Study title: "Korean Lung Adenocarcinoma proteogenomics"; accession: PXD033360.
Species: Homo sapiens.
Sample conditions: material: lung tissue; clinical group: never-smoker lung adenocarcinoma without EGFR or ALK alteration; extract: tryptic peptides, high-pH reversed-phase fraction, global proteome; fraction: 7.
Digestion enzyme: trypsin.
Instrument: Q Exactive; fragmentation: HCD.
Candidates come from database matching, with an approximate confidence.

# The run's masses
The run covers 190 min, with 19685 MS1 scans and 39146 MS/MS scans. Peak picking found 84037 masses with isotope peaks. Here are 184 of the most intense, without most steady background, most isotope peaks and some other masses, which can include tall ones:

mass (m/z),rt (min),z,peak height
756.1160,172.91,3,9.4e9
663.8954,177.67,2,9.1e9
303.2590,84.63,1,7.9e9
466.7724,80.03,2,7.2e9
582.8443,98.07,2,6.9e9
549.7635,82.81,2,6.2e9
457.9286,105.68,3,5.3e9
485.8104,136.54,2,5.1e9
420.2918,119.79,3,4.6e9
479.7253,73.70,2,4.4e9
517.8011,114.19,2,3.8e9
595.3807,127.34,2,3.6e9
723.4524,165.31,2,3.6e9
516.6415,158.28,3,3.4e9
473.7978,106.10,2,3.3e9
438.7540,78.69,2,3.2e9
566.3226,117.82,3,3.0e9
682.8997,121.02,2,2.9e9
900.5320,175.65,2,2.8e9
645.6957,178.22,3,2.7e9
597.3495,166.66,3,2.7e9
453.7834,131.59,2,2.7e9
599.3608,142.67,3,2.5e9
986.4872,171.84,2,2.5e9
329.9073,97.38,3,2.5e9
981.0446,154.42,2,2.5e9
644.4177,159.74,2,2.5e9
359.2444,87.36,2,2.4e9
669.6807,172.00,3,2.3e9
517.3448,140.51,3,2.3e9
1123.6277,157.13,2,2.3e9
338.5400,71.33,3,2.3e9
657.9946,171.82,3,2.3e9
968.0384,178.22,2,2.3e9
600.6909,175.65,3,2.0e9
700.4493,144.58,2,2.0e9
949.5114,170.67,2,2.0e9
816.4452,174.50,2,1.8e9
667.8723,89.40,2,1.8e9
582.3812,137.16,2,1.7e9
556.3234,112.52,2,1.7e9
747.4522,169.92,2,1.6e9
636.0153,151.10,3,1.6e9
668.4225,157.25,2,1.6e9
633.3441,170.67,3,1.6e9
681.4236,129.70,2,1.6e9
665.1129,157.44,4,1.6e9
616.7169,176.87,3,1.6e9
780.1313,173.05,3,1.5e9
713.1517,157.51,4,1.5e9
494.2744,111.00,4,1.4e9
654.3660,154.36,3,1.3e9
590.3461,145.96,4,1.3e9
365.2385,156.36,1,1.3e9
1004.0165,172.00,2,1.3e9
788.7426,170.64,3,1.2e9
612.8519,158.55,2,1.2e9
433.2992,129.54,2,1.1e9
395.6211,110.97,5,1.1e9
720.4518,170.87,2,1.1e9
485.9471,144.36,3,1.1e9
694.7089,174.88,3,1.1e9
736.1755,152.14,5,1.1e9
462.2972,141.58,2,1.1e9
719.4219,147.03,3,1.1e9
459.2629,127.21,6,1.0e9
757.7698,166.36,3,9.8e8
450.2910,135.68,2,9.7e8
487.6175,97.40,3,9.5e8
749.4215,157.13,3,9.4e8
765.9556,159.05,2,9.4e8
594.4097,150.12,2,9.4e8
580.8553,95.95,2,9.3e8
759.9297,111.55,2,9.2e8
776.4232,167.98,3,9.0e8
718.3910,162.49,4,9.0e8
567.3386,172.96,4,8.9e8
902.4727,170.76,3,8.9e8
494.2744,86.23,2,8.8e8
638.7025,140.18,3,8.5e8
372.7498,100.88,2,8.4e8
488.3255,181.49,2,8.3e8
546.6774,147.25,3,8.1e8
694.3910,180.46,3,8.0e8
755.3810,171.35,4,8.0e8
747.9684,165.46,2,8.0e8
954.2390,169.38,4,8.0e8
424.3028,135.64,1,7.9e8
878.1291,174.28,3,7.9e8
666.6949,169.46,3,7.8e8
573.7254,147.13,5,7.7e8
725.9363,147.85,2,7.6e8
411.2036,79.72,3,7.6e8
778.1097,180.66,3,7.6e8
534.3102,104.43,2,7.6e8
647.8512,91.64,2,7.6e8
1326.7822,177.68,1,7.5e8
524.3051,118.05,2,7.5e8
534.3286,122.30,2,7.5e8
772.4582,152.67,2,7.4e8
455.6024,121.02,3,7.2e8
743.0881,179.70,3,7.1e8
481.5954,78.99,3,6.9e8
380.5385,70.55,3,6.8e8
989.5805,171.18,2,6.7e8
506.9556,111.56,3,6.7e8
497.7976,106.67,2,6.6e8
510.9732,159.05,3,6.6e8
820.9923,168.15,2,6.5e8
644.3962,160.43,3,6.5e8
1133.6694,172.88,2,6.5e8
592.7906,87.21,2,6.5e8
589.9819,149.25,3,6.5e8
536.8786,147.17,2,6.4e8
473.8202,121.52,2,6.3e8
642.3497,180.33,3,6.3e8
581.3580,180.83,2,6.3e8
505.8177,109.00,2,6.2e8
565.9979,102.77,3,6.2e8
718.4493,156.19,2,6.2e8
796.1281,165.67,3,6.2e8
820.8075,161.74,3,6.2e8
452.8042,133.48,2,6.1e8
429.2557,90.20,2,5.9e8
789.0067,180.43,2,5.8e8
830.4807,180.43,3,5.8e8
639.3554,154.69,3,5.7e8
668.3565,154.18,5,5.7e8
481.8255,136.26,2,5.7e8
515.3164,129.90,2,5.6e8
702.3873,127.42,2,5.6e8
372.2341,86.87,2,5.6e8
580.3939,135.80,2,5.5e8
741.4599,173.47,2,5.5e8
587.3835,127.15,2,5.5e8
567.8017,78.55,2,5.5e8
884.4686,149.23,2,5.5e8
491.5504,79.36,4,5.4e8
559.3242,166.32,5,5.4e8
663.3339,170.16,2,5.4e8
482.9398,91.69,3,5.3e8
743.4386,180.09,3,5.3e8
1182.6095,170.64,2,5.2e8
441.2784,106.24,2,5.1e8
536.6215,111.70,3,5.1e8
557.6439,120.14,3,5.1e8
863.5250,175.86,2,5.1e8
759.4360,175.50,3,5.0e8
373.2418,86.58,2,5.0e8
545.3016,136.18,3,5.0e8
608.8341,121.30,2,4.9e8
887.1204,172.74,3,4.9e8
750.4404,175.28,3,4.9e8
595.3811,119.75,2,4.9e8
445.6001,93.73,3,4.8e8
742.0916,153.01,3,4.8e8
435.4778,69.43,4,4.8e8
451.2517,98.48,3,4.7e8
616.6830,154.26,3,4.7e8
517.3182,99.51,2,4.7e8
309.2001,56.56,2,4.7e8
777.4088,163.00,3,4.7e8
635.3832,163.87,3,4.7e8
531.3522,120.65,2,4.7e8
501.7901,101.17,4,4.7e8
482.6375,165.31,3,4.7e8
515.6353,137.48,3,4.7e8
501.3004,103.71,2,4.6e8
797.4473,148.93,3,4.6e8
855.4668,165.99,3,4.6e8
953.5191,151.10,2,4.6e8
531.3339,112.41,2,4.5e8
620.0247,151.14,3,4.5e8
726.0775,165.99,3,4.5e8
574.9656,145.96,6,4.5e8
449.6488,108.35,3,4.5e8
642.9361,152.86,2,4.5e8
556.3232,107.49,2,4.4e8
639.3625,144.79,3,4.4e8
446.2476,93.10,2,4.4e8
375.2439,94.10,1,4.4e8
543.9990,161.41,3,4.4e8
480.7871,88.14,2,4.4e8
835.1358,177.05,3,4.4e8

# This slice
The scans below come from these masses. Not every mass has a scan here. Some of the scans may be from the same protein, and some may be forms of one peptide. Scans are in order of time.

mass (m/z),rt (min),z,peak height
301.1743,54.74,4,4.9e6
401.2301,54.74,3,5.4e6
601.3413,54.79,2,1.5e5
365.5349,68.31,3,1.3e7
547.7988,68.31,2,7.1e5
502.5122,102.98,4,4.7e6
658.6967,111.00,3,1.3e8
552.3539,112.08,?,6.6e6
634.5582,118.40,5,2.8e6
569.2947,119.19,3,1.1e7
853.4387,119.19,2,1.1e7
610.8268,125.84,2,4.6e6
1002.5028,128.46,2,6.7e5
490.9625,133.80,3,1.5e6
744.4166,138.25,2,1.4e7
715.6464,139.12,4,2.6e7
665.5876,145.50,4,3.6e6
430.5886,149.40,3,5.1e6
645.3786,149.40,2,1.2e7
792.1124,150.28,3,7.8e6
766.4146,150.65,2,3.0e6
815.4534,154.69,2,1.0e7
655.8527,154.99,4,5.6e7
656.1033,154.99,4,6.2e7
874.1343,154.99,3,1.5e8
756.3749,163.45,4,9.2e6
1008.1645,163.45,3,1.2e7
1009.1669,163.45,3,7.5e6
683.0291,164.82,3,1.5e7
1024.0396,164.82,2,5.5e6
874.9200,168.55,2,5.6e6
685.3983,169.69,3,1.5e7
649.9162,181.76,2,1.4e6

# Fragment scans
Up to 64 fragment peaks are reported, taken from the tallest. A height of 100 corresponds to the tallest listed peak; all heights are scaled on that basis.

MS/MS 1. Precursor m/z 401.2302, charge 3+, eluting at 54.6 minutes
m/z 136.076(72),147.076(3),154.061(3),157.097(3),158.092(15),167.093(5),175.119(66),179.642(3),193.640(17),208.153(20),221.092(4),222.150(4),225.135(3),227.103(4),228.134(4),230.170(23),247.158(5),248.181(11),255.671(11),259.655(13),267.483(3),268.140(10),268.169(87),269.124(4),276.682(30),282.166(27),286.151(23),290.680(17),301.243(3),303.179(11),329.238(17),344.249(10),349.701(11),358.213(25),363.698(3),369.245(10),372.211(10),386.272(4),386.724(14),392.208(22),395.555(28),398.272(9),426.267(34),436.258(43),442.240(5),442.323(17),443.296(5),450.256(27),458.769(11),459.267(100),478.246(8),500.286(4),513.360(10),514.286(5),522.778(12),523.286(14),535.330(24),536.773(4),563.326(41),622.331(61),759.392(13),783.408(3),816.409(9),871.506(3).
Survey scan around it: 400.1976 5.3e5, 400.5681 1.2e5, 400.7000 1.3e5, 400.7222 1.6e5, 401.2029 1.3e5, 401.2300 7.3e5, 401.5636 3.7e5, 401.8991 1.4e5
Best candidate: (tmt)-RGHYGVQR (99%)
Interpreted peaks: 175.119 y1 +R, 303.179 y2 +Q, 459.267 y4 +GV, 622.331 y5 +Y, 759.392 y6 +H, 816.409 y7 +G, 386.272 b1 +(tmt)-R, 193.640 b1(2+), 443.296 b2 +G, 222.150 b2(2+), 290.680 b3(2+) +H, 372.211 b4(2+) +Y, 450.256 b6(2+) +GV, 514.286 b7(2+) +Q, 158.092 y1-NH3, 286.151 y2-NH3, 442.240 y4-NH3, 426.267 b2-NH3, 563.326 b3-NH3, 282.166 b3-NH3(2+), 363.698 b4-NH3(2+), 783.408 b5-NH3, 392.208 b5-NH3(2+), 395.555 parent-NH3(3+), 157.097 internal-GV, 221.092 internal-YG, 228.134 internal-VQ, 136.076 immonium Y, 230.170 cleaved tag

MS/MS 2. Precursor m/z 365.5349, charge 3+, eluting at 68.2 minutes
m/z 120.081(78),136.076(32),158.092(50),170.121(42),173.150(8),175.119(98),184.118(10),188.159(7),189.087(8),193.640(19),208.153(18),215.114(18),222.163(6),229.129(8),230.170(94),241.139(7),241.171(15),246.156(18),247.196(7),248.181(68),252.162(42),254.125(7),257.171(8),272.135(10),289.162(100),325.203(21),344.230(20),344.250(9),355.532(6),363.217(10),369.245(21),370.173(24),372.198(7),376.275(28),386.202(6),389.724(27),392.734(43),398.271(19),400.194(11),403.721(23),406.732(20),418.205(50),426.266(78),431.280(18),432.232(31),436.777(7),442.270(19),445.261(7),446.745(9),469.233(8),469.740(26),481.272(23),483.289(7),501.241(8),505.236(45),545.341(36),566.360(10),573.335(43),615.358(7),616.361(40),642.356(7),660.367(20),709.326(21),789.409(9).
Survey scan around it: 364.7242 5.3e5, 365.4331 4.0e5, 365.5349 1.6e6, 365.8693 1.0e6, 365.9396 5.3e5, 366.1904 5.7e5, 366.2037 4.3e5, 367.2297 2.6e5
Best candidate: (tmt)-RGFSEGGR (99%)
Interpreted peaks: 175.119 y1 +R, 289.162 y3 +GG, 418.205 y4 +E, 505.236 y5 +S, 709.326 y7 +GF, 193.640 b1(2+) +(tmt)-R, 403.721 b5(2+), 432.232 b6(2+) +G, 158.092 y1-NH3, 215.114 y2-NH3, 272.135 y3-NH3, 400.194 y4-H2O, 426.266 b2-NH3, 573.335 b3-NH3, 660.367 b4-NH3, 789.409 b5-NH3, 120.081 immonium F, 230.170 cleaved tag

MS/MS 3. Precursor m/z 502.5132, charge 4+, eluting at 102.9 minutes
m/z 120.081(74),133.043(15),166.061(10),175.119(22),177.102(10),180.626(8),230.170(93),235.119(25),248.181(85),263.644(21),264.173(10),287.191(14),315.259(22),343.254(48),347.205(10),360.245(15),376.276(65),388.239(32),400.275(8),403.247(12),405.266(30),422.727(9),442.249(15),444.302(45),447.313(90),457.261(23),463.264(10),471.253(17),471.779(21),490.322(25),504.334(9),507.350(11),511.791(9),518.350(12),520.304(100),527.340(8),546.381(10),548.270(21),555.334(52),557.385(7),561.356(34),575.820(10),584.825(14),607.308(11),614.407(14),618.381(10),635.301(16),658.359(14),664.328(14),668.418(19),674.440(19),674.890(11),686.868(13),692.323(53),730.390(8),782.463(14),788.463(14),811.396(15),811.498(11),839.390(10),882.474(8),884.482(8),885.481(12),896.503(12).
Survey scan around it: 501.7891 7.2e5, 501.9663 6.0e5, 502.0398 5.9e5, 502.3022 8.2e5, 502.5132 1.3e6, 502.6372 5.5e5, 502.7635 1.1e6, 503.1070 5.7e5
Best candidate: (tmt)-GTC(cam)SGFEPHSWRK(tmt) (99%)
Interpreted peaks: 376.276 y1 +K(tmt), 403.247 y4(2+) +SWR, 471.779 y5(2+) +H, 520.304 y6(2+) +P, 347.205 y6(3+), 584.825 y7(2+) +E, 658.359 y8(2+) +F, 686.868 y9(2+) +G, 730.390 y10(2+) +S, 287.191 b1 +(tmt)-G, 388.239 b2 +T, 548.270 b3 +C(cam), 635.301 b4 +S, 692.323 b5 +G, 839.390 b6 +F, 788.463 y4-NH3, 463.264 y5-NH3(2+), 511.791 y6-NH3(2+), 575.820 y7-H2O(2+), 360.245 a2, 607.308 a4, 664.328 a5, 811.396 a6, 120.081 immonium F, 133.043 immonium C(cam), 230.170 cleaved tag
Probable second peptide in the scan: (tmt)-LTIGEGQQHHLGGAK(tmt) (4+), giving 444.302 b2, 447.313 y2, 504.334 y3, 557.385 b3, 561.356 y4, 614.407 b4, 674.440 y5, 811.498 y6

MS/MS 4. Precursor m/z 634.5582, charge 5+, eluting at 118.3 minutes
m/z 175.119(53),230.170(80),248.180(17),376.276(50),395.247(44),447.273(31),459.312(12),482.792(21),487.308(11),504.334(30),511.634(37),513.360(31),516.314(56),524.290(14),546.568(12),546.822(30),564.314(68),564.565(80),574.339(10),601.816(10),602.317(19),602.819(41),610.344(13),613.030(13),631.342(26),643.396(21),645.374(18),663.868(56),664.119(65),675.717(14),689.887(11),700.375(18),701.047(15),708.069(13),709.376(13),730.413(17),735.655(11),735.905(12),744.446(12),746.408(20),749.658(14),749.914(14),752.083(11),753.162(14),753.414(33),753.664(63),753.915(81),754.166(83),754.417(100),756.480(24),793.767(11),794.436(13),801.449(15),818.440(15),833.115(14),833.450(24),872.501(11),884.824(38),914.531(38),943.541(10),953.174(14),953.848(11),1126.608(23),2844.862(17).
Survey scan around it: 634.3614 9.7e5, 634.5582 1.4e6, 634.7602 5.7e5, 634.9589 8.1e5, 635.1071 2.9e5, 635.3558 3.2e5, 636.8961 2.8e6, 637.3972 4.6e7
Best candidate: not identified

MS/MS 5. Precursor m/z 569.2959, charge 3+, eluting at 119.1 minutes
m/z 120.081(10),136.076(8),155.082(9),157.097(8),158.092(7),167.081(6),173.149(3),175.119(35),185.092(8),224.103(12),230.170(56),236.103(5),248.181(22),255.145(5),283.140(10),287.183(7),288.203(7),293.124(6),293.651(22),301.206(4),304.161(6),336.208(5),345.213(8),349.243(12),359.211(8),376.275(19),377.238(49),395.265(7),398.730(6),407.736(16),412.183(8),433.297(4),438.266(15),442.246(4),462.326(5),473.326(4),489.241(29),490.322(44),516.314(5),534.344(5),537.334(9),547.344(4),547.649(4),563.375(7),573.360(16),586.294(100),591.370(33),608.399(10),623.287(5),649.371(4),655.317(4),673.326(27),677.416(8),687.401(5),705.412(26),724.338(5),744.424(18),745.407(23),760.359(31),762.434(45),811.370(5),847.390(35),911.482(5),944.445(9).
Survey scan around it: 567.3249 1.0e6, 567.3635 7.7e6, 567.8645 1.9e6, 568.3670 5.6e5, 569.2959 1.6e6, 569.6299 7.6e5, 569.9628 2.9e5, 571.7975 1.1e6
Best candidate: (tmt)-FLTNGPSSSPGQER (99%)
Interpreted peaks: 175.119 y1 +R, 304.161 y2 +E, 489.241 y4 +GQ, 586.294 y5 +P, 293.651 y5(2+), 673.326 y6 +S, 760.359 y7 +S, 847.390 y8 +S, 944.445 y9 +P, 377.238 b1 +(tmt)-F, 490.322 b2 +L, 591.370 b3 +T, 705.412 b4 +N, 762.434 b5 +G, 158.092 y1-NH3, 655.317 y6-H2O, 573.360 b3-H2O, 687.401 b4-H2O, 744.424 b5-H2O, 745.407 b5-NH3, 349.243 a1, 462.326 a2, 563.375 a3, 677.416 a4, 155.082 internal-GP, 157.097 internal-PS-CO, 167.081 internal-PS-H2O, 185.092 internal-PS, 283.140 internal-PGQ, 412.183 internal-PGQE, 120.081 immonium F, 230.170 cleaved tag

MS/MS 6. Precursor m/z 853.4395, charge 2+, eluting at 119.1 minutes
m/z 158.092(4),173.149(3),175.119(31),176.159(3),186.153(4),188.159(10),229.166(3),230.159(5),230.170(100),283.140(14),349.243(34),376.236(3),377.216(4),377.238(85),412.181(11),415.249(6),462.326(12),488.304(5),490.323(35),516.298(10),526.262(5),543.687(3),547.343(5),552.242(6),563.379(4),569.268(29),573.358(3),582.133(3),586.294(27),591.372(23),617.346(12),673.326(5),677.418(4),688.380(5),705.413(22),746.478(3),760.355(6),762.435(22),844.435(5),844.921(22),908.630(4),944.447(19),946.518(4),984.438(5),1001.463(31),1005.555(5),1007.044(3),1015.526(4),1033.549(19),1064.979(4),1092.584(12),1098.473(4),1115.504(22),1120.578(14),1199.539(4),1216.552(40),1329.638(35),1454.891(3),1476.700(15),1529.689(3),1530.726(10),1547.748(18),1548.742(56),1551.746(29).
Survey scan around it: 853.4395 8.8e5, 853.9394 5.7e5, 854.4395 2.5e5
The same neutral mass as scan 5, in a different charge state and at about the same time. Shared peaks include scan 5's b3, b4, b5, y1, y5, y6, y7 and y9.
Best candidate: (tmt)-FLTNGPSSSPGQER (99%)
Interpreted peaks: 175.119 y1 +R, 586.294 y5, 673.326 y6 +S, 760.355 y7 +S, 944.447 y9 +PS, 1001.463 y10 +G, 1115.504 y11 +N, 1216.552 y12 +T, 1329.638 y13 +L, 377.238 b1 +(tmt)-F, 490.323 b2 +L, 591.372 b3 +T, 705.413 b4 +N, 762.435 b5 +G, 946.518 b7 +PS, 1033.549 b8 +S, 1120.578 b9 +S, 158.092 y1-NH3, 569.268 y5-NH3, 984.438 y10-NH3, 1098.473 y11-NH3, 573.358 b3-H2O, 688.380 b4-NH3, 349.243 a1, 462.326 a2, 563.379 a3, 677.418 a4, 1005.555 a8, 1092.584 a9, 844.435 parent-H2O(2+), 844.921 parent-NH3(2+), 283.140 internal-PGQ, 412.181 internal-PGQE, 230.170 cleaved tag

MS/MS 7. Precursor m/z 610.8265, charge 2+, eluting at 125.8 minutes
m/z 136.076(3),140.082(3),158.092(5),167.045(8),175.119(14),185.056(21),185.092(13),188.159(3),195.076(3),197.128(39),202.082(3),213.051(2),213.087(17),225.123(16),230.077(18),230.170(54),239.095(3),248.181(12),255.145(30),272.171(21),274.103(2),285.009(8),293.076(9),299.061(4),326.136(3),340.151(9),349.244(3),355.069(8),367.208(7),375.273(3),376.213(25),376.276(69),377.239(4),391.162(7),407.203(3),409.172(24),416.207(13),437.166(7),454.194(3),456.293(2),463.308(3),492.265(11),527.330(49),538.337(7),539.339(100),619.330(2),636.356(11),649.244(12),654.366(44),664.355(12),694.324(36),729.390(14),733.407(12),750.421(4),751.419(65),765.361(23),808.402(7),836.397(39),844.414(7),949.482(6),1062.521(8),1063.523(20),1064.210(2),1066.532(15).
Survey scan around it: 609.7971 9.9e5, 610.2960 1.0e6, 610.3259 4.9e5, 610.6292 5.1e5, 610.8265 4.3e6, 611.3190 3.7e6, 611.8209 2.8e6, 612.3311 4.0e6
Best candidate: (tmt)-FDSDAAIPR (99%)
Interpreted peaks: 175.119 y1 +R, 272.171 y2 +P, 456.293 y4 +AI, 527.330 y5 +A, 729.390 y7 +SD, 844.414 y8 +D, 377.239 b1 +(tmt)-F, 492.265 b2 +D, 694.324 b4 +SD, 765.361 b5 +A, 836.397 b6 +A, 949.482 b7 +I, 158.092 y1-NH3, 255.145 y2-NH3, 349.244 a1, 808.402 a6, 274.103 internal-SDA, 230.170 cleaved tag

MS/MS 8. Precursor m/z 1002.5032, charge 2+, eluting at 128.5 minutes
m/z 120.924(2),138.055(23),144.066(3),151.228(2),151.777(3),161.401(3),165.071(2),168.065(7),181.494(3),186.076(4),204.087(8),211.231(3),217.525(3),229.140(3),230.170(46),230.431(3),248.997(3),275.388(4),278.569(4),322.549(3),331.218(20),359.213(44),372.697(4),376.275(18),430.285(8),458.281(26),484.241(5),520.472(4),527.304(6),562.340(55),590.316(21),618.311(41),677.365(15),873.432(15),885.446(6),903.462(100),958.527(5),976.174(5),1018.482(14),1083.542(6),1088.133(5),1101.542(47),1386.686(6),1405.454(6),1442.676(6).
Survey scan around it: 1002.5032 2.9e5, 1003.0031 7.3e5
Best candidate: (tmt)-EVC(cam)PSAIDPEDGEK(tmt) (99%)
Interpreted peaks: 376.275 y1 +K(tmt), 562.340 y3 +GE, 677.365 y4 +D, 903.462 y6 +PE, 1018.482 y7 +D, 1386.686 y11, 359.213 b1 +(tmt)-E, 458.281 b2 +V, 618.311 b3 +C(cam), 873.432 b6 +PSA, 1101.542 b8 +ID, 1442.676 b11 +PED, 885.446 y6-H2O, 1083.542 b8-H2O, 331.218 a1, 430.285 a2, 590.316 a3, 484.241 internal-PSAID, 230.170 cleaved tag

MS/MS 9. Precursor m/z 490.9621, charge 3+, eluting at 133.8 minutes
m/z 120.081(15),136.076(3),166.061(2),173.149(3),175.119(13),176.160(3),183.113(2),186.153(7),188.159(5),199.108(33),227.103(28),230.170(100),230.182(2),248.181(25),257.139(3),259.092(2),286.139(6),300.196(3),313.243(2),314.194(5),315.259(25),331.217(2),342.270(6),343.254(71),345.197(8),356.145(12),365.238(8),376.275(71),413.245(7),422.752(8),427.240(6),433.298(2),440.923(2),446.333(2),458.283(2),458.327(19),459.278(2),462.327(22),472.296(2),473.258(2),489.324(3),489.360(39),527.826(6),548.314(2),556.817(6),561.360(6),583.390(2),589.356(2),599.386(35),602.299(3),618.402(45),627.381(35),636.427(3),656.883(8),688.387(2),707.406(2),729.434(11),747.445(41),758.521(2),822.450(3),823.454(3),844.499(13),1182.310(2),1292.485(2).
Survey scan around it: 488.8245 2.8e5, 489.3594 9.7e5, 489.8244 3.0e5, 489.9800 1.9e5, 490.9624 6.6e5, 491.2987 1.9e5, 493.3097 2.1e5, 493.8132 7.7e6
Best candidate: (tmt)-LFHPEELK(tmt) (99%)
Interpreted peaks: 376.275 y1 +K(tmt), 489.360 y2 +L, 618.402 y3 +E, 747.445 y4 +E, 844.499 y5 +P, 422.752 y5(2+), 343.254 b1 +(tmt)-L, 627.381 b3 +FH, 314.194 b3(2+), 427.240 b5(2+) +PE, 729.434 y4-H2O, 315.259 a1, 462.327 a2, 599.386 a3, 199.108 internal-PE-CO, 227.103 internal-PE, 259.092 internal-EE, 356.145 internal-PEE, 120.081 immonium F, 230.170 cleaved tag

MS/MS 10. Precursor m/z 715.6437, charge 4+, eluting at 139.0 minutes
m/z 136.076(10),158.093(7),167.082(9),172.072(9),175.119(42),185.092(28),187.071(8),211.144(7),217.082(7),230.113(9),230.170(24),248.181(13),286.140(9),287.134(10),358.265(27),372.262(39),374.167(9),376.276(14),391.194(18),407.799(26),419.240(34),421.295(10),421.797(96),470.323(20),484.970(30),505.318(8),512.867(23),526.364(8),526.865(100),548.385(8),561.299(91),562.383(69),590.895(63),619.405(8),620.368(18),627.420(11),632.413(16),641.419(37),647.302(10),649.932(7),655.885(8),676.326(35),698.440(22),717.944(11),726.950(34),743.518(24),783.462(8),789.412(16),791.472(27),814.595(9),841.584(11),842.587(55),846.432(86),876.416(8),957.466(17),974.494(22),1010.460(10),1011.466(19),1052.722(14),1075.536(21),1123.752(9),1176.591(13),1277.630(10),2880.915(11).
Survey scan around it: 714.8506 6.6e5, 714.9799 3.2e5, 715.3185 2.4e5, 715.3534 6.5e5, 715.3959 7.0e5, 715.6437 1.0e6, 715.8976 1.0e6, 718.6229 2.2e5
Best candidate: (tmt)-K(tmt)GVVPLAGTDGETTTQGLDGLSER (99%)
Interpreted peaks: 175.119 y1 +R, 391.194 y3 +SE, 561.299 y5 +GL, 676.326 y6 +D, 789.412 y7 +L, 846.432 y8 +G, 974.494 y9 +Q, 1075.536 y10 +T, 1176.591 y11 +T, 1277.630 y12 +T, 743.518 b3 +(tmt)-K(tmt)GV, 372.262 b3(2+), 842.587 b4 +V, 421.797 b4(2+), 470.323 b5(2+) +P, 1052.722 b6 +L, 526.865 b6(2+), 1123.752 b7 +A, 562.383 b7(2+), 590.895 b8(2+) +G, 641.419 b9(2+) +T, 158.093 y1-NH3, 287.134 y2-NH3, 374.167 y3-NH3, 957.466 y9-NH3, 627.420 b2-NH3, 632.413 b9-H2O(2+), 814.595 a4, 187.071 internal-GE, 211.144 internal-PL, 217.082 internal-TD, 230.113 internal-TQ, 286.140 internal-GLD, 230.170 cleaved tag

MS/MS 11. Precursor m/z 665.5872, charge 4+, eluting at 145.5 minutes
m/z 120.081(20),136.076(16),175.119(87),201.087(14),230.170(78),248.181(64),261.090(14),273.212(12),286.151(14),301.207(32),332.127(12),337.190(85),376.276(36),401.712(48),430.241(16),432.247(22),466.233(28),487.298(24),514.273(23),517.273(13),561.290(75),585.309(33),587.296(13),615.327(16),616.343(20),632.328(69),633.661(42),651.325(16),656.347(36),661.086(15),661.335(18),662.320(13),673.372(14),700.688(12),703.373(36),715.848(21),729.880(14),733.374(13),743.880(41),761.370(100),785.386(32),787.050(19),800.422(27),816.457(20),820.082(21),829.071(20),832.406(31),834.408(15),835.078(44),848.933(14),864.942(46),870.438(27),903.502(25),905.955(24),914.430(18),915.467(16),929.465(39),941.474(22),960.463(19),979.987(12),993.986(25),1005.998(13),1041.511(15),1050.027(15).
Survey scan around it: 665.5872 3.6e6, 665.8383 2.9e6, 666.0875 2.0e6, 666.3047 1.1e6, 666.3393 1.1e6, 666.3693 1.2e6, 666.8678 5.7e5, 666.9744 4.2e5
Best candidate: (tmt)-AMEAEAAGLREQLEEEAAARER (99%)
Interpreted peaks: 175.119 y1 +R, 673.372 y6, 337.190 y6(2+), 401.712 y7(2+) +E, 466.233 y8(2+) +E, 587.296 y10(2+) +LE, 651.325 y11(2+) +Q, 715.848 y12(2+) +E, 633.661 y17(3+), 1050.027 y19(2+) +AE, 787.050 y21(3+) +ME, 301.207 b1 +(tmt)-A, 432.247 b2 +M, 561.290 b3 +E, 632.328 b4 +A, 761.370 b5 +E, 832.406 b6 +A, 960.463 b8 +AG, 615.327 b10(2+) +LR, 743.880 b12(2+) +EQ, 800.422 b13(2+) +L, 864.942 b14(2+) +E, 929.465 b15(2+) +E, 993.986 b16(2+) +E, 829.071 b21(3+), 286.151 y2-H2O, 514.273 y4-NH3, 585.309 y5-NH3, 656.347 y6-NH3, 785.386 y7-NH3, 914.430 y8-NH3, 870.438 y15-NH3(2+), 905.955 y16-NH3(2+), 941.474 y17-NH3(2+), 1005.998 y18-NH3(2+), 1041.511 y19-NH3(2+), 273.212 a1, 733.374 a5, 661.086 parent-H2O(4+), 661.335 parent-NH3(4+), 201.087 internal-EA, 261.090 internal-ME, 332.127 internal-MEA, 230.170 cleaved tag

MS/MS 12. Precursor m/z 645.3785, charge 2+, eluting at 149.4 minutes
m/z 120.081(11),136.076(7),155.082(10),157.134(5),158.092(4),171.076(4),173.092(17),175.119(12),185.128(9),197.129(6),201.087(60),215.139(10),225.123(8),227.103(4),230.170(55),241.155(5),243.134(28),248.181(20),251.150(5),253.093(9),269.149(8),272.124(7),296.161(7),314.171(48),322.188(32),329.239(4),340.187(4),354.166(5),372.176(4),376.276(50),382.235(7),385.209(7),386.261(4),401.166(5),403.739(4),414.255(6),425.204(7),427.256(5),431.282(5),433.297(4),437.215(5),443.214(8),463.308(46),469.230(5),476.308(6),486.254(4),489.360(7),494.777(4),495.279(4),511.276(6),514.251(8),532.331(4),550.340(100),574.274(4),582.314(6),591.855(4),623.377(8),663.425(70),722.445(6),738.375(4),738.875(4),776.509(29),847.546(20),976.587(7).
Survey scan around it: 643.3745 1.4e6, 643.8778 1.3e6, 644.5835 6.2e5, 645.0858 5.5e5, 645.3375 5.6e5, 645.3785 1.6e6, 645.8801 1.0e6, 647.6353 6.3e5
Best candidate: AELEALLSSK(tmt) (99%)
Interpreted peaks: 376.276 y1 +K(tmt), 463.308 y2 +S, 550.340 y3 +S, 663.425 y4 +L, 776.509 y5 +L, 847.546 y6 +A, 976.587 y7 +E, 201.087 b2 +AE, 314.171 b3 +L, 443.214 b4 +E, 514.251 b5 +A, 532.331 y3-H2O, 296.161 b3-H2O, 425.204 b4-H2O, 173.092 a2, 486.254 a5, 157.134 internal-AL-CO, 185.128 internal-AL, 215.139 internal-EL-CO, 225.123 internal-EL-H2O, 243.134 internal-EL, 354.166 internal-ELE-H2O, 372.176 internal-ELE, 427.256 internal-LEAL, 230.170 cleaved tag

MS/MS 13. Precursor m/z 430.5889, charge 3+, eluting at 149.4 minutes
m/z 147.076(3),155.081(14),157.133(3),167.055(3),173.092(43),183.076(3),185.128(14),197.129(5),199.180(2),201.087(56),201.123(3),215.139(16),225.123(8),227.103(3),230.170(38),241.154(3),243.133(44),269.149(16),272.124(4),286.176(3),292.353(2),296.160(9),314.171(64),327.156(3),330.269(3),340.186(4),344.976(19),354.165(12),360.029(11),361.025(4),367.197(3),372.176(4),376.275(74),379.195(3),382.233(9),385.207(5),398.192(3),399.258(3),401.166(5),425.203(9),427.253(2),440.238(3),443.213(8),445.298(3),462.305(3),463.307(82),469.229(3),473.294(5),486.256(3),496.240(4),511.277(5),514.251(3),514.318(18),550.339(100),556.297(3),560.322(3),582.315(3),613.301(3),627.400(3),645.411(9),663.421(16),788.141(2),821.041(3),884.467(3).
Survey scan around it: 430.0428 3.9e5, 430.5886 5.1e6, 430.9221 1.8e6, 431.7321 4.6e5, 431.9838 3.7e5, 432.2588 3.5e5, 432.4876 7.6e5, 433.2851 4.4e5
The same neutral mass as scan 12, at another charge and at about the same time. The peaks in common include that scan's b2, b3, b4, b5, y1, y2, y3 and y4.
Best candidate: AELEALLSSK(tmt) (99%)
Interpreted peaks: 376.275 y1 +K(tmt), 463.307 y2 +S, 550.339 y3 +S, 663.421 y4 +L, 201.087 b2 +AE, 314.171 b3 +L, 443.213 b4 +E, 514.251 b5 +A, 445.298 y2-H2O, 645.411 y4-H2O, 183.076 b2-H2O, 296.160 b3-H2O, 425.203 b4-H2O, 496.240 b5-H2O, 173.092 a2, 286.176 a3, 486.256 a5, 157.133 internal-AL-CO, 185.128 internal-AL, 201.123 internal-LS, 215.139 internal-EL-CO, 225.123 internal-EL-H2O, 243.133 internal-EL, 354.165 internal-ELE-H2O, 372.176 internal-ELE, 427.253 internal-LEAL, 230.170 cleaved tag

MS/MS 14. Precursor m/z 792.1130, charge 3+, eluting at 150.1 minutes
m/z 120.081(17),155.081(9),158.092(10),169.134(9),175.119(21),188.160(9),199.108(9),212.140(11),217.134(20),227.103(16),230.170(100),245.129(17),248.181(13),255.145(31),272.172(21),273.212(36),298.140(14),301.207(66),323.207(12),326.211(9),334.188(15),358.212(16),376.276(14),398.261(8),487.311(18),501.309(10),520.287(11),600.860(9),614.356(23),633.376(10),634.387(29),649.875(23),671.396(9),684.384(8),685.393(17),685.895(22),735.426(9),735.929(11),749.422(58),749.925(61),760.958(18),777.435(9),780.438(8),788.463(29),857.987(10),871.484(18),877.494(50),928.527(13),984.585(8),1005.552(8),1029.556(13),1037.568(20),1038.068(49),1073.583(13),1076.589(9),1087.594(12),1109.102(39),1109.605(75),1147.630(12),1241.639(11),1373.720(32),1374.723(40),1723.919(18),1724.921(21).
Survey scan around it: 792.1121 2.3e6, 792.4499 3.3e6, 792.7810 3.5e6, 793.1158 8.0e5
Best candidate: (tmt)-APPRPGPVPEAAQPFLFTPR (99%)
Interpreted peaks: 175.119 y1 +R, 272.172 y2 +P, 520.287 y4 +FT, 633.376 y5 +L, 780.438 y6 +F, 877.494 y7 +P, 1005.552 y8 +Q, 1076.589 y9 +A, 1147.630 y10 +A, 1373.720 y12 +PE, 1723.919 y16, 1037.568 y19(2+) +PPR, 301.207 b1 +(tmt)-A, 398.261 b2 +P, 326.211 b4(2+) +PR, 501.309 b8(2+), 614.356 b10(2+) +PE, 649.875 b11(2+) +A, 685.393 b12(2+) +A, 749.422 b13(2+) +Q, 871.484 b15(2+) +PF, 158.092 y1-NH3, 255.145 y2-NH3, 634.387 b4-NH3, 788.463 b6-NH3, 984.585 b8-NH3, 1724.921 b15-NH3, 273.212 a1, 155.081 internal-PG, 199.108 internal-TP, 217.134 internal-PF-CO, 227.103 internal-PE, 245.129 internal-PF, 298.140 internal-PEA, 358.212 internal-PFL, 120.081 immonium F, 230.170 cleaved tag, 685.895 b12(2+) isotope, 749.925 b13(2+) isotope, 1374.723 y12 isotope

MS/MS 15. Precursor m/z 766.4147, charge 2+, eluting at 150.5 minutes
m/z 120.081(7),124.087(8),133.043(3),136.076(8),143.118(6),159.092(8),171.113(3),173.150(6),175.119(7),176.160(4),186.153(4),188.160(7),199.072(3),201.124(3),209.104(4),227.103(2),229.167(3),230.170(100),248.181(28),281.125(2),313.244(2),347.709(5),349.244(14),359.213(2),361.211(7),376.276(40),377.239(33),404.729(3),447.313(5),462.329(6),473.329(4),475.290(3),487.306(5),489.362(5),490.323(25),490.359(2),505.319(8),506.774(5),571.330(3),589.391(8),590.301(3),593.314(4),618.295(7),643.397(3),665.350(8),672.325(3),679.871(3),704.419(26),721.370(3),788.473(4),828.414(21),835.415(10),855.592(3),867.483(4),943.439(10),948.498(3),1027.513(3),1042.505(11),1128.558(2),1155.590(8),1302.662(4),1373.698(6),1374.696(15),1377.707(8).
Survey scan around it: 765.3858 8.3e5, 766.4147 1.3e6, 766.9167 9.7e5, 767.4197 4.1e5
Best candidate: (tmt)-FIVDYC(cam)EK(tmt) (99%)
Interpreted peaks: 376.276 y1 +K(tmt), 505.319 y2 +E, 665.350 y3 +C(cam), 828.414 y4 +Y, 943.439 y5 +D, 1042.505 y6 +V, 1155.590 y7 +I, 377.239 b1 +(tmt)-F, 490.323 b2 +I, 589.391 b3 +V, 704.419 b4 +D, 867.483 b5 +Y, 1027.513 b6 +C(cam), 487.306 y2-H2O, 349.244 a1, 462.329 a2, 120.081 immonium F, 133.043 immonium C(cam), 136.076 immonium Y, 230.170 cleaved tag

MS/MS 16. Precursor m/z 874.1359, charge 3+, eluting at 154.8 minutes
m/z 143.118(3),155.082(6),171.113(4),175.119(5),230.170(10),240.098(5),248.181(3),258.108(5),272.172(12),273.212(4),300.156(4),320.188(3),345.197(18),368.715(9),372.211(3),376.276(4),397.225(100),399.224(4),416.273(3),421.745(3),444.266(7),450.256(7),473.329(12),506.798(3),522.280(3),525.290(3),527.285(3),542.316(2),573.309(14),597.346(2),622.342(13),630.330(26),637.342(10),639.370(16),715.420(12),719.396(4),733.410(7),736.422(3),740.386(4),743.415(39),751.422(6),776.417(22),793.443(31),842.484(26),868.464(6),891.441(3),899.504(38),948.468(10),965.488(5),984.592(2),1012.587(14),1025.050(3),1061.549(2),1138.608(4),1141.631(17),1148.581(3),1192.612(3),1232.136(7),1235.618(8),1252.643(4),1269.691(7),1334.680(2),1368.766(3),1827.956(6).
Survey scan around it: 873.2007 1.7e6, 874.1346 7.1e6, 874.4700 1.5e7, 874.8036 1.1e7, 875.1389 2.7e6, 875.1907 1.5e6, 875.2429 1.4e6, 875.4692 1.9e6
Best candidate: (tmt)-DVEGIVGLEQVSSLGDGPPGGRPR (99%)
Interpreted peaks: 175.119 y1 +R, 272.172 y2 +P, 542.316 y5 +GGR, 639.370 y6 +P, 320.188 y6(2+), 736.422 y7 +P, 368.715 y7(2+), 793.443 y8 +G, 397.225 y8(2+), 965.488 y10 +GD, 1252.643 y13 +SSL, 740.386 y15(2+) +QV, 1138.608 y23(2+), 345.197 b1 +(tmt)-D, 444.266 b2 +V, 573.309 b3 +E, 630.330 b4 +G, 743.415 b5 +I, 842.484 b6 +V, 899.504 b7 +G, 1012.587 b8 +L, 1141.631 b9 +E, 1269.691 b10 +Q, 1368.766 b11 +V, 1827.956 b16, 525.290 y5-NH3, 622.342 y6-NH3, 719.396 y7-NH3, 776.417 y8-NH3, 891.441 y9-NH3, 948.468 y10-NH3, 1061.549 y11-NH3, 1148.581 y12-NH3, 1235.618 y13-NH3, 1334.680 y14-NH3, 416.273 a2, 715.420 a5, 984.592 a8, 868.464 parent-NH3(3+), 143.118 internal-GI-CO, 155.082 internal-GP, 171.113 internal-GI, 240.098 internal-EQ-H2O, 258.108 internal-EQ, 300.156 internal-EGI, 399.224 internal-VEGI, 230.170 cleaved tag

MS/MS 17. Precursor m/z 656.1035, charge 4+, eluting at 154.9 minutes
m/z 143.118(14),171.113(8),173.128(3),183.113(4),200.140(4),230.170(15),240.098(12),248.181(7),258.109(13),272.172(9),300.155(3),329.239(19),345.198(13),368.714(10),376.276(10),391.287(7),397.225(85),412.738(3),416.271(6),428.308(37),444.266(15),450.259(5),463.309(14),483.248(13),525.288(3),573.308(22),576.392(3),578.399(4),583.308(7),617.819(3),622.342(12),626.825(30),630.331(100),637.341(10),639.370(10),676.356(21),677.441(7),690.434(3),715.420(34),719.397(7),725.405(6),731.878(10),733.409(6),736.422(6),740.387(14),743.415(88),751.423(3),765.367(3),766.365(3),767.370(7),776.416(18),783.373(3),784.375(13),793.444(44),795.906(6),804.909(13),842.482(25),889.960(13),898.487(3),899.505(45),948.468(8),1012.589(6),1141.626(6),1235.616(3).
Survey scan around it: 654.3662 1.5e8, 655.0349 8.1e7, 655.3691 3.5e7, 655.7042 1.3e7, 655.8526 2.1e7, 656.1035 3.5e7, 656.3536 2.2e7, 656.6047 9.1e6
Best candidate: (tmt)-DVEGIVGLEQVSSLGDGPPGGRPR via the M+1 peak (99%)
Interpreted peaks: 272.172 y2 +PR, 639.370 y6, 736.422 y7 +P, 368.714 y7(2+), 793.444 y8 +G, 397.225 y8(2+), 483.248 y10(2+) +GD, 583.308 y12(2+) +SL, 626.825 y13(2+) +S, 676.356 y14(2+) +V, 740.387 y15(2+) +Q, 804.909 y16(2+) +E, 889.960 y18(2+) +GL, 345.198 b1 +(tmt)-D, 444.266 b2 +V, 573.308 b3 +E, 630.331 b4 +G, 743.415 b5 +I, 842.482 b6 +V, 899.505 b7 +G, 1012.589 b8 +L, 1141.626 b9 +E, 525.288 y5-NH3, 622.342 y6-NH3, 719.397 y7-NH3, 776.416 y8-NH3, 948.468 y10-NH3, 1235.616 y13-NH3, 617.819 y13-H2O(2+), 731.878 y15-NH3(2+), 795.906 y16-H2O(2+), 725.405 b5-H2O, 416.271 a2, 715.420 a5, 143.118 internal-GI-CO, 171.113 internal-GI, 240.098 internal-EQ-H2O, 258.109 internal-EQ, 300.155 internal-EGI, 230.170 cleaved tag

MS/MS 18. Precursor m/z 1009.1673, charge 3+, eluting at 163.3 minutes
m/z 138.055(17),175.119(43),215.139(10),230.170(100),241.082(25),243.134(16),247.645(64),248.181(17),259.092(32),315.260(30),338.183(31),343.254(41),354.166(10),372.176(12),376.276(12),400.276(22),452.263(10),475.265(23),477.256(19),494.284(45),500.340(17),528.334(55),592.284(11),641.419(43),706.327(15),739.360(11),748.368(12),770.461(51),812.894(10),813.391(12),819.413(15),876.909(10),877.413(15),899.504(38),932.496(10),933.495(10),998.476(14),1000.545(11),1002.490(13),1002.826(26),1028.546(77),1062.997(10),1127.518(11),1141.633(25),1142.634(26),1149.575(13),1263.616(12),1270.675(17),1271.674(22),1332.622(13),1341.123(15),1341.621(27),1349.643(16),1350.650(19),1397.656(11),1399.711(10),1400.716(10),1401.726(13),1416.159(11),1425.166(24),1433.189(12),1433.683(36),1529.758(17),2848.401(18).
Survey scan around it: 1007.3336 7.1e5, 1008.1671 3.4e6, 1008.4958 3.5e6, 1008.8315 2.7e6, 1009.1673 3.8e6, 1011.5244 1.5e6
Best candidate: (tmt)-LGQLEEELEEEQSN(deam)SELLNDRYR via the M+2 peak (45%); (tmt)-LGQLEEELEEEQ(deam)SNSELLNDRYR via the M+2 peak (40%); (tmt)-LGQLEEELEEEQSNSELLNDRYR via the M+3 peak (5%)
Interpreted peaks (best match): 175.119 y1 +R, 338.183 y2 +Y, 494.284 y3 +R, 247.645 y3(2+), 475.265 y7(2+), 748.368 y12(2+), 998.476 y16(2+), 1062.997 y17(2+) +E, 1127.518 y18(2+) +E, 1341.123 y22(2+), 343.254 b1 +(tmt)-L, 400.276 b2 +G, 528.334 b3 +Q, 641.419 b4 +L, 770.461 b5 +E, 899.504 b6 +E, 1028.546 b7 +E, 1141.633 b8 +L, 1270.675 b9 +E, 1399.711 b10 +E, 477.256 y3-NH3, 592.284 y4-NH3, 706.327 y5-NH3, 819.413 y6-NH3, 932.496 y7-NH3, 1349.643 y11-H2O, 739.360 y12-H2O(2+), 315.260 a1, 500.340 a3, 1002.490 parent-H2O(3+), 1002.826 parent-NH3(3+), 215.139 internal-LE-CO, 241.082 internal-EE-H2O, 243.134 internal-LE, 259.092 internal-EE, 354.166 internal-LEE-H2O, 372.176 internal-LEE, 230.170 cleaved tag, 933.495 y7-NH3 isotope, 1142.634 b8 isotope, 1271.674 b9 isotope, 1341.621 y22(2+) isotope, 1350.650 y11-H2O isotope, 1400.716 b10 isotope, 1401.726 b10 2nd isotope

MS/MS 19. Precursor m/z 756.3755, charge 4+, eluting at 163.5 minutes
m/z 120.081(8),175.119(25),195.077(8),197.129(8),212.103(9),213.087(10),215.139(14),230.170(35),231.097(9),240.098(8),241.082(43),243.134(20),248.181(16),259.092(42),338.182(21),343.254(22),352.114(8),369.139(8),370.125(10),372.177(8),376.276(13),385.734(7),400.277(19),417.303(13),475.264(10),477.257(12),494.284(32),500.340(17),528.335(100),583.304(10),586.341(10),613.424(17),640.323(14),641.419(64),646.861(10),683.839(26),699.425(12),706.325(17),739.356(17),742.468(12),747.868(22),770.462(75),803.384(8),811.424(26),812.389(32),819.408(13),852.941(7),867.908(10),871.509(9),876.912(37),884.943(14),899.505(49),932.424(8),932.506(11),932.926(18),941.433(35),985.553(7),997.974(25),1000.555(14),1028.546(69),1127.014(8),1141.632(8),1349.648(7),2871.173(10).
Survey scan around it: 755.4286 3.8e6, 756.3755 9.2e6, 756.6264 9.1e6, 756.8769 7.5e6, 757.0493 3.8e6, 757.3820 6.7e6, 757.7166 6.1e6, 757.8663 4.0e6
Best candidate: (tmt)-LGQLEEELEEEQSNSELLNDRYR (99%)
Interpreted peaks: 175.119 y1 +R, 338.182 y2 +Y, 494.284 y3 +R, 475.264 y7(2+), 583.304 y9(2+) +SE, 640.323 y10(2+) +N, 683.839 y11(2+) +S, 747.868 y12(2+) +Q, 812.389 y13(2+) +E, 876.912 y14(2+) +E, 941.433 y15(2+) +E, 997.974 y16(2+) +L, 1127.014 y18(2+) +EE, 343.254 b1 +(tmt)-L, 400.277 b2 +G, 528.335 b3 +Q, 641.419 b4 +L, 770.462 b5 +E, 899.505 b6 +E, 1028.546 b7 +E, 1141.632 b8 +L, 477.257 y3-NH3, 706.325 y5-NH3, 819.408 y6-NH3, 1349.648 y11-NH3, 739.356 y12-NH3(2+), 803.384 y13-H2O(2+), 867.908 y14-H2O(2+), 932.424 y15-H2O(2+), 932.926 y15-NH3(2+), 500.340 a3, 613.424 a4, 742.468 a5, 871.509 a6, 1000.555 a7, 215.139 internal-LE-CO, 231.097 internal-EE-CO, 241.082 internal-EE-H2O, 243.134 internal-LE, 259.092 internal-EE, 372.177 internal-LEE, 230.170 cleaved tag

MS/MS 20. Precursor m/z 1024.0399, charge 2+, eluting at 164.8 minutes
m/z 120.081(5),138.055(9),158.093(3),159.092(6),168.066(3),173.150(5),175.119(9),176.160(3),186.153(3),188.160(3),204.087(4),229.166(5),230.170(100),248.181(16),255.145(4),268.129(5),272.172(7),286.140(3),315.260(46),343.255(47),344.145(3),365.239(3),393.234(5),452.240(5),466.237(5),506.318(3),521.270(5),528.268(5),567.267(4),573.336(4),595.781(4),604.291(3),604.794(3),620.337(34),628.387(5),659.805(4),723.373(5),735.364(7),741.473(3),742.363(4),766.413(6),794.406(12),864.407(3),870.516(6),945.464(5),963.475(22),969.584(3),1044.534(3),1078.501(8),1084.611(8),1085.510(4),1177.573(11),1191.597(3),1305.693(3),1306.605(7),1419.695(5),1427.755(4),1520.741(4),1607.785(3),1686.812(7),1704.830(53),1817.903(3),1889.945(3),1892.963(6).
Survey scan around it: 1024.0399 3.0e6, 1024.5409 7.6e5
Best candidate: (tmt)-IPSTLEVDVEDVTASSR (99%)
Interpreted peaks: 175.119 y1 +R, 521.270 y5, 620.337 y6 +V, 735.364 y7 +D, 864.407 y8 +E, 963.475 y9 +V, 1078.501 y10 +D, 1177.573 y11 +V, 1306.605 y12 +E, 1419.695 y13 +L, 1520.741 y14 +T, 1607.785 y15 +S, 1704.830 y16 +P, 343.255 b1 +(tmt)-I, 628.387 b4 +PST, 741.473 b5 +L, 870.516 b6 +E, 969.584 b7 +V, 1084.611 b8 +D, 1427.755 b11 +VED, 158.093 y1-NH3, 945.464 y9-H2O, 1686.812 y16-H2O, 315.260 a1, 268.129 internal-PST-H2O, 286.140 internal-PST, 344.145 internal-EVD, 528.268 internal-PSTLE, 230.170 cleaved tag

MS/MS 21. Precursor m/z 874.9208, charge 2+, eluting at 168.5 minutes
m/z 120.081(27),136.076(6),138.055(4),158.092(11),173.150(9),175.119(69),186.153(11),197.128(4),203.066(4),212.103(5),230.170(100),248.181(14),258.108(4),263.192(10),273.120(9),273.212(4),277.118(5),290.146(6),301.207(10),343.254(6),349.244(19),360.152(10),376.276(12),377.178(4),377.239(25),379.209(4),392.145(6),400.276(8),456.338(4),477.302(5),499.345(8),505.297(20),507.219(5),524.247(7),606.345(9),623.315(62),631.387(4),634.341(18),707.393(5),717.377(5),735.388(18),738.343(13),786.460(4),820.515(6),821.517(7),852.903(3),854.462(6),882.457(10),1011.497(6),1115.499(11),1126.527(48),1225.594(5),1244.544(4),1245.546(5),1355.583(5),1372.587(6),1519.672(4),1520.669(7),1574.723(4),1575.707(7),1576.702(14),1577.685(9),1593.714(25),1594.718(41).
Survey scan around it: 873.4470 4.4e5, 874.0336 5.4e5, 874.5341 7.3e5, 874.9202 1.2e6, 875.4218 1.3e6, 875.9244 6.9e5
Best candidate: (tmt)-FQETFEDVFSDR (99%)
Interpreted peaks: 175.119 y1 +R, 290.146 y2 +D, 377.178 y3 +S, 524.247 y4 +F, 623.315 y5 +V, 738.343 y6 +D, 1115.499 y9 +TFE, 1244.544 y10 +E, 377.239 b1 +(tmt)-F, 505.297 b2 +Q, 634.341 b3 +E, 735.388 b4 +T, 882.457 b5 +F, 1011.497 b6 +E, 1126.527 b7 +D, 1225.594 b8 +V, 1574.723 b11 +FSD, 158.092 y1-NH3, 273.120 y2-NH3, 360.152 y3-NH3, 507.219 y4-NH3, 1355.583 y11-NH3, 717.377 b4-H2O, 349.244 a1, 477.302 a2, 606.345 a3, 707.393 a4, 854.462 a5, 203.066 internal-SD, 258.108 internal-QE, 277.118 internal-FE, 392.145 internal-FED, 120.081 immonium F, 230.170 cleaved tag, 1245.546 y10 isotope

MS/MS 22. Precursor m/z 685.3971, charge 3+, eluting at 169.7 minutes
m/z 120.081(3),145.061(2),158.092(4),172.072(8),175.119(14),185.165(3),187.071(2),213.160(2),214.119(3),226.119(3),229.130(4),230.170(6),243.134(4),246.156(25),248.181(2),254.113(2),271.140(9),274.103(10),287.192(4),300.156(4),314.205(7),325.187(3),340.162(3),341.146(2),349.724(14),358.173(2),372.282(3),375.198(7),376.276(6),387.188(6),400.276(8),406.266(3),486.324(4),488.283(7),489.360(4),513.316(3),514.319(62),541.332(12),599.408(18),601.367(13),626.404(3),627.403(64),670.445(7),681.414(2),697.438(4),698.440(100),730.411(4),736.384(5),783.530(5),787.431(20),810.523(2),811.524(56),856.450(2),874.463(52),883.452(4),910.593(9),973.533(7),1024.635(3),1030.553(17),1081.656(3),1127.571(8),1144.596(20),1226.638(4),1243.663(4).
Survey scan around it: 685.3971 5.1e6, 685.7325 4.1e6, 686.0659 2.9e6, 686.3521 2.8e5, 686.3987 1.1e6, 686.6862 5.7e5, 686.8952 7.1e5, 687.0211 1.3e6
Best candidate: (tmt)-GLNIALVNGVSGELIEAR (99%)
Interpreted peaks: 175.119 y1 +R, 246.156 y2 +A, 375.198 y3 +E, 488.283 y4 +I, 601.367 y5 +L, 730.411 y6 +E, 787.431 y7 +G, 874.463 y8 +S, 973.533 y9 +V, 1030.553 y10 +G, 1144.596 y11 +N, 1243.663 y12 +V, 287.192 b1 +(tmt)-G, 400.276 b2 +L, 514.319 b3 +N, 627.403 b4 +I, 698.440 b5 +A, 811.524 b6 +L, 910.593 b7 +V, 1024.635 b8 +N, 1081.656 b9 +G, 158.092 y1-NH3, 229.130 y2-NH3, 358.173 y3-NH3, 856.450 y8-H2O, 1127.571 y11-NH3, 1226.638 y12-NH3, 681.414 b5-NH3, 372.282 a2, 486.324 a3, 599.408 a4, 670.445 a5, 783.530 a6, 145.061 internal-SG, 172.072 internal-NG, 185.165 internal-LV-CO, 187.071 internal-GE, 213.160 internal-LV, 214.119 internal-VN, 243.134 internal-EL, 271.140 internal-VNG, 274.103 internal-SGE, 300.156 internal-GEL, 387.188 internal-SGEL, 230.170 cleaved tag

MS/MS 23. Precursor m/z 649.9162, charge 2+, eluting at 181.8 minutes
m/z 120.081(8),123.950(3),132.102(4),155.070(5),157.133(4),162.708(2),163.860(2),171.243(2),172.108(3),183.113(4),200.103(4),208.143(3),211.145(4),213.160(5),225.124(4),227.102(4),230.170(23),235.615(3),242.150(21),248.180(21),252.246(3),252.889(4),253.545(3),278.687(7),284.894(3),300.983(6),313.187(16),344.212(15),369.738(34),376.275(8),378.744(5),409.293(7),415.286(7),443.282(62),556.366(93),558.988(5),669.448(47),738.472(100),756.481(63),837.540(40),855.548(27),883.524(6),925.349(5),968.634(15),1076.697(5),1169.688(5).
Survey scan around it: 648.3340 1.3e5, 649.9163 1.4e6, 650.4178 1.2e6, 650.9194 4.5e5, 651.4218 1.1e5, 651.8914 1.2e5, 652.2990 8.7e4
Best candidate: (tmt)-NVLISVLQAI (99%)
Interpreted peaks: 132.102 y1 +I, 344.212 b1 +(tmt)-N, 443.282 b2 +V, 556.366 b3 +L, 669.448 b4 +I, 756.481 b5 +S, 855.548 b6 +V, 968.634 b7 +L, 313.187 y3-H2O, 738.472 b5-H2O, 837.540 b6-H2O, 415.286 a2, 172.108 internal-QA-CO, 200.103 internal-QA, 213.160 internal-VL, 242.150 internal-LQ, 230.170 cleaved tag

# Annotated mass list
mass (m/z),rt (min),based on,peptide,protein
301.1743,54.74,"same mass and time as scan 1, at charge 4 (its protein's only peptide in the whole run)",(tmt)-RGHYGVQR,IGFBP7 (rests on one peptide)
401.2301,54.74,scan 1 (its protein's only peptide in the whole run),(tmt)-RGHYGVQR,IGFBP7 (rests on one peptide)
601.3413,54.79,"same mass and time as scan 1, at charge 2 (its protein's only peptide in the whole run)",(tmt)-RGHYGVQR,IGFBP7 (rests on one peptide)
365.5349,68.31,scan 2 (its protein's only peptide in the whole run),(tmt)-RGFSEGGR,ARLN (rests on one peptide)
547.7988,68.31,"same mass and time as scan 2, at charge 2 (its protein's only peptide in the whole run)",(tmt)-RGFSEGGR,ARLN (rests on one peptide)
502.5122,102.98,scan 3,(tmt)-GTC(cam)SGFEPHSWRK(tmt),LMCD1
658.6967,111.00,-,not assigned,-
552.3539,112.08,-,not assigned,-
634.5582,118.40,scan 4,not assigned,-
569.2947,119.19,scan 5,(tmt)-FLTNGPSSSPGQER,MYH14
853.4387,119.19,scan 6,(tmt)-FLTNGPSSSPGQER,MYH14
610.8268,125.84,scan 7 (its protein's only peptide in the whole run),(tmt)-FDSDAAIPR,HLA-F (rests on one peptide)
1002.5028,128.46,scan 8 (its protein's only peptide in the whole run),(tmt)-EVC(cam)PSAIDPEDGEK(tmt),ATG5 (rests on one peptide)
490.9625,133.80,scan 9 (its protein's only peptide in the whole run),(tmt)-LFHPEELK(tmt),HERC5 (rests on one peptide)
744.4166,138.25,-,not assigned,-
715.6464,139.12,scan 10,(tmt)-K(tmt)GVVPLAGTDGETTTQGLDGLSER,ALDOC
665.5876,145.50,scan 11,(tmt)-AMEAEAAGLREQLEEEAAARER,MYH14
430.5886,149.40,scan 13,AELEALLSSK(tmt),MYH14
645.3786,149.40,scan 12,AELEALLSSK(tmt),MYH14
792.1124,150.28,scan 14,(tmt)-APPRPGPVPEAAQPFLFTPR,MYH14
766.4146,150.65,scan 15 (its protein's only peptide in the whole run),(tmt)-FIVDYC(cam)EK(tmt),KIFBP (rests on one peptide)
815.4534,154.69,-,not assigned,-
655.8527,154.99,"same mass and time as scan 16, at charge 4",(tmt)-DVEGIVGLEQVSSLGDGPPGGRPR,MYH14
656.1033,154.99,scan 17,(tmt)-DVEGIVGLEQVSSLGDGPPGGRPR via the M+1 peak,MYH14
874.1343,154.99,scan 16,(tmt)-DVEGIVGLEQVSSLGDGPPGGRPR,MYH14
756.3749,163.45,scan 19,(tmt)-LGQLEEELEEEQSNSELLNDRYR,MYH14
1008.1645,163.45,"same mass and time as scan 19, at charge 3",(tmt)-LGQLEEELEEEQSNSELLNDRYR,MYH14
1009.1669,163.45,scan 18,(tmt)-LGQLEEELEEEQSN(deam)SELLNDRYR via the M+2 peak (uncertain),MYH14
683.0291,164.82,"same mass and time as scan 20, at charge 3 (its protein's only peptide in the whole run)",(tmt)-IPSTLEVDVEDVTASSR,THEMIS2 (rests on one peptide)
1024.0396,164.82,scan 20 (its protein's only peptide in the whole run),(tmt)-IPSTLEVDVEDVTASSR,THEMIS2 (rests on one peptide)
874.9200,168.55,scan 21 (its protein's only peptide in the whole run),(tmt)-FQETFEDVFSDR,ACP5 (rests on one peptide)
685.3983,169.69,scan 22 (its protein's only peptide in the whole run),(tmt)-GLNIALVNGVSGELIEAR,FAM3A (rests on one peptide)
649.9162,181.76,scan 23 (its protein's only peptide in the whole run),(tmt)-NVLISVLQAI,CYFIP2 (rests on one peptide)

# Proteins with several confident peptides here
- Scans 5, 6, 11, 12, 13, 14, 16, 17, 18 and 19: 6 peptides of Myosin-14 (MYH14, Q7Z406). These scans cover residues 13-32, 329-342, 640-663, 1357-1378, 1528-1537 and 1755-1777 of its 1995 residues.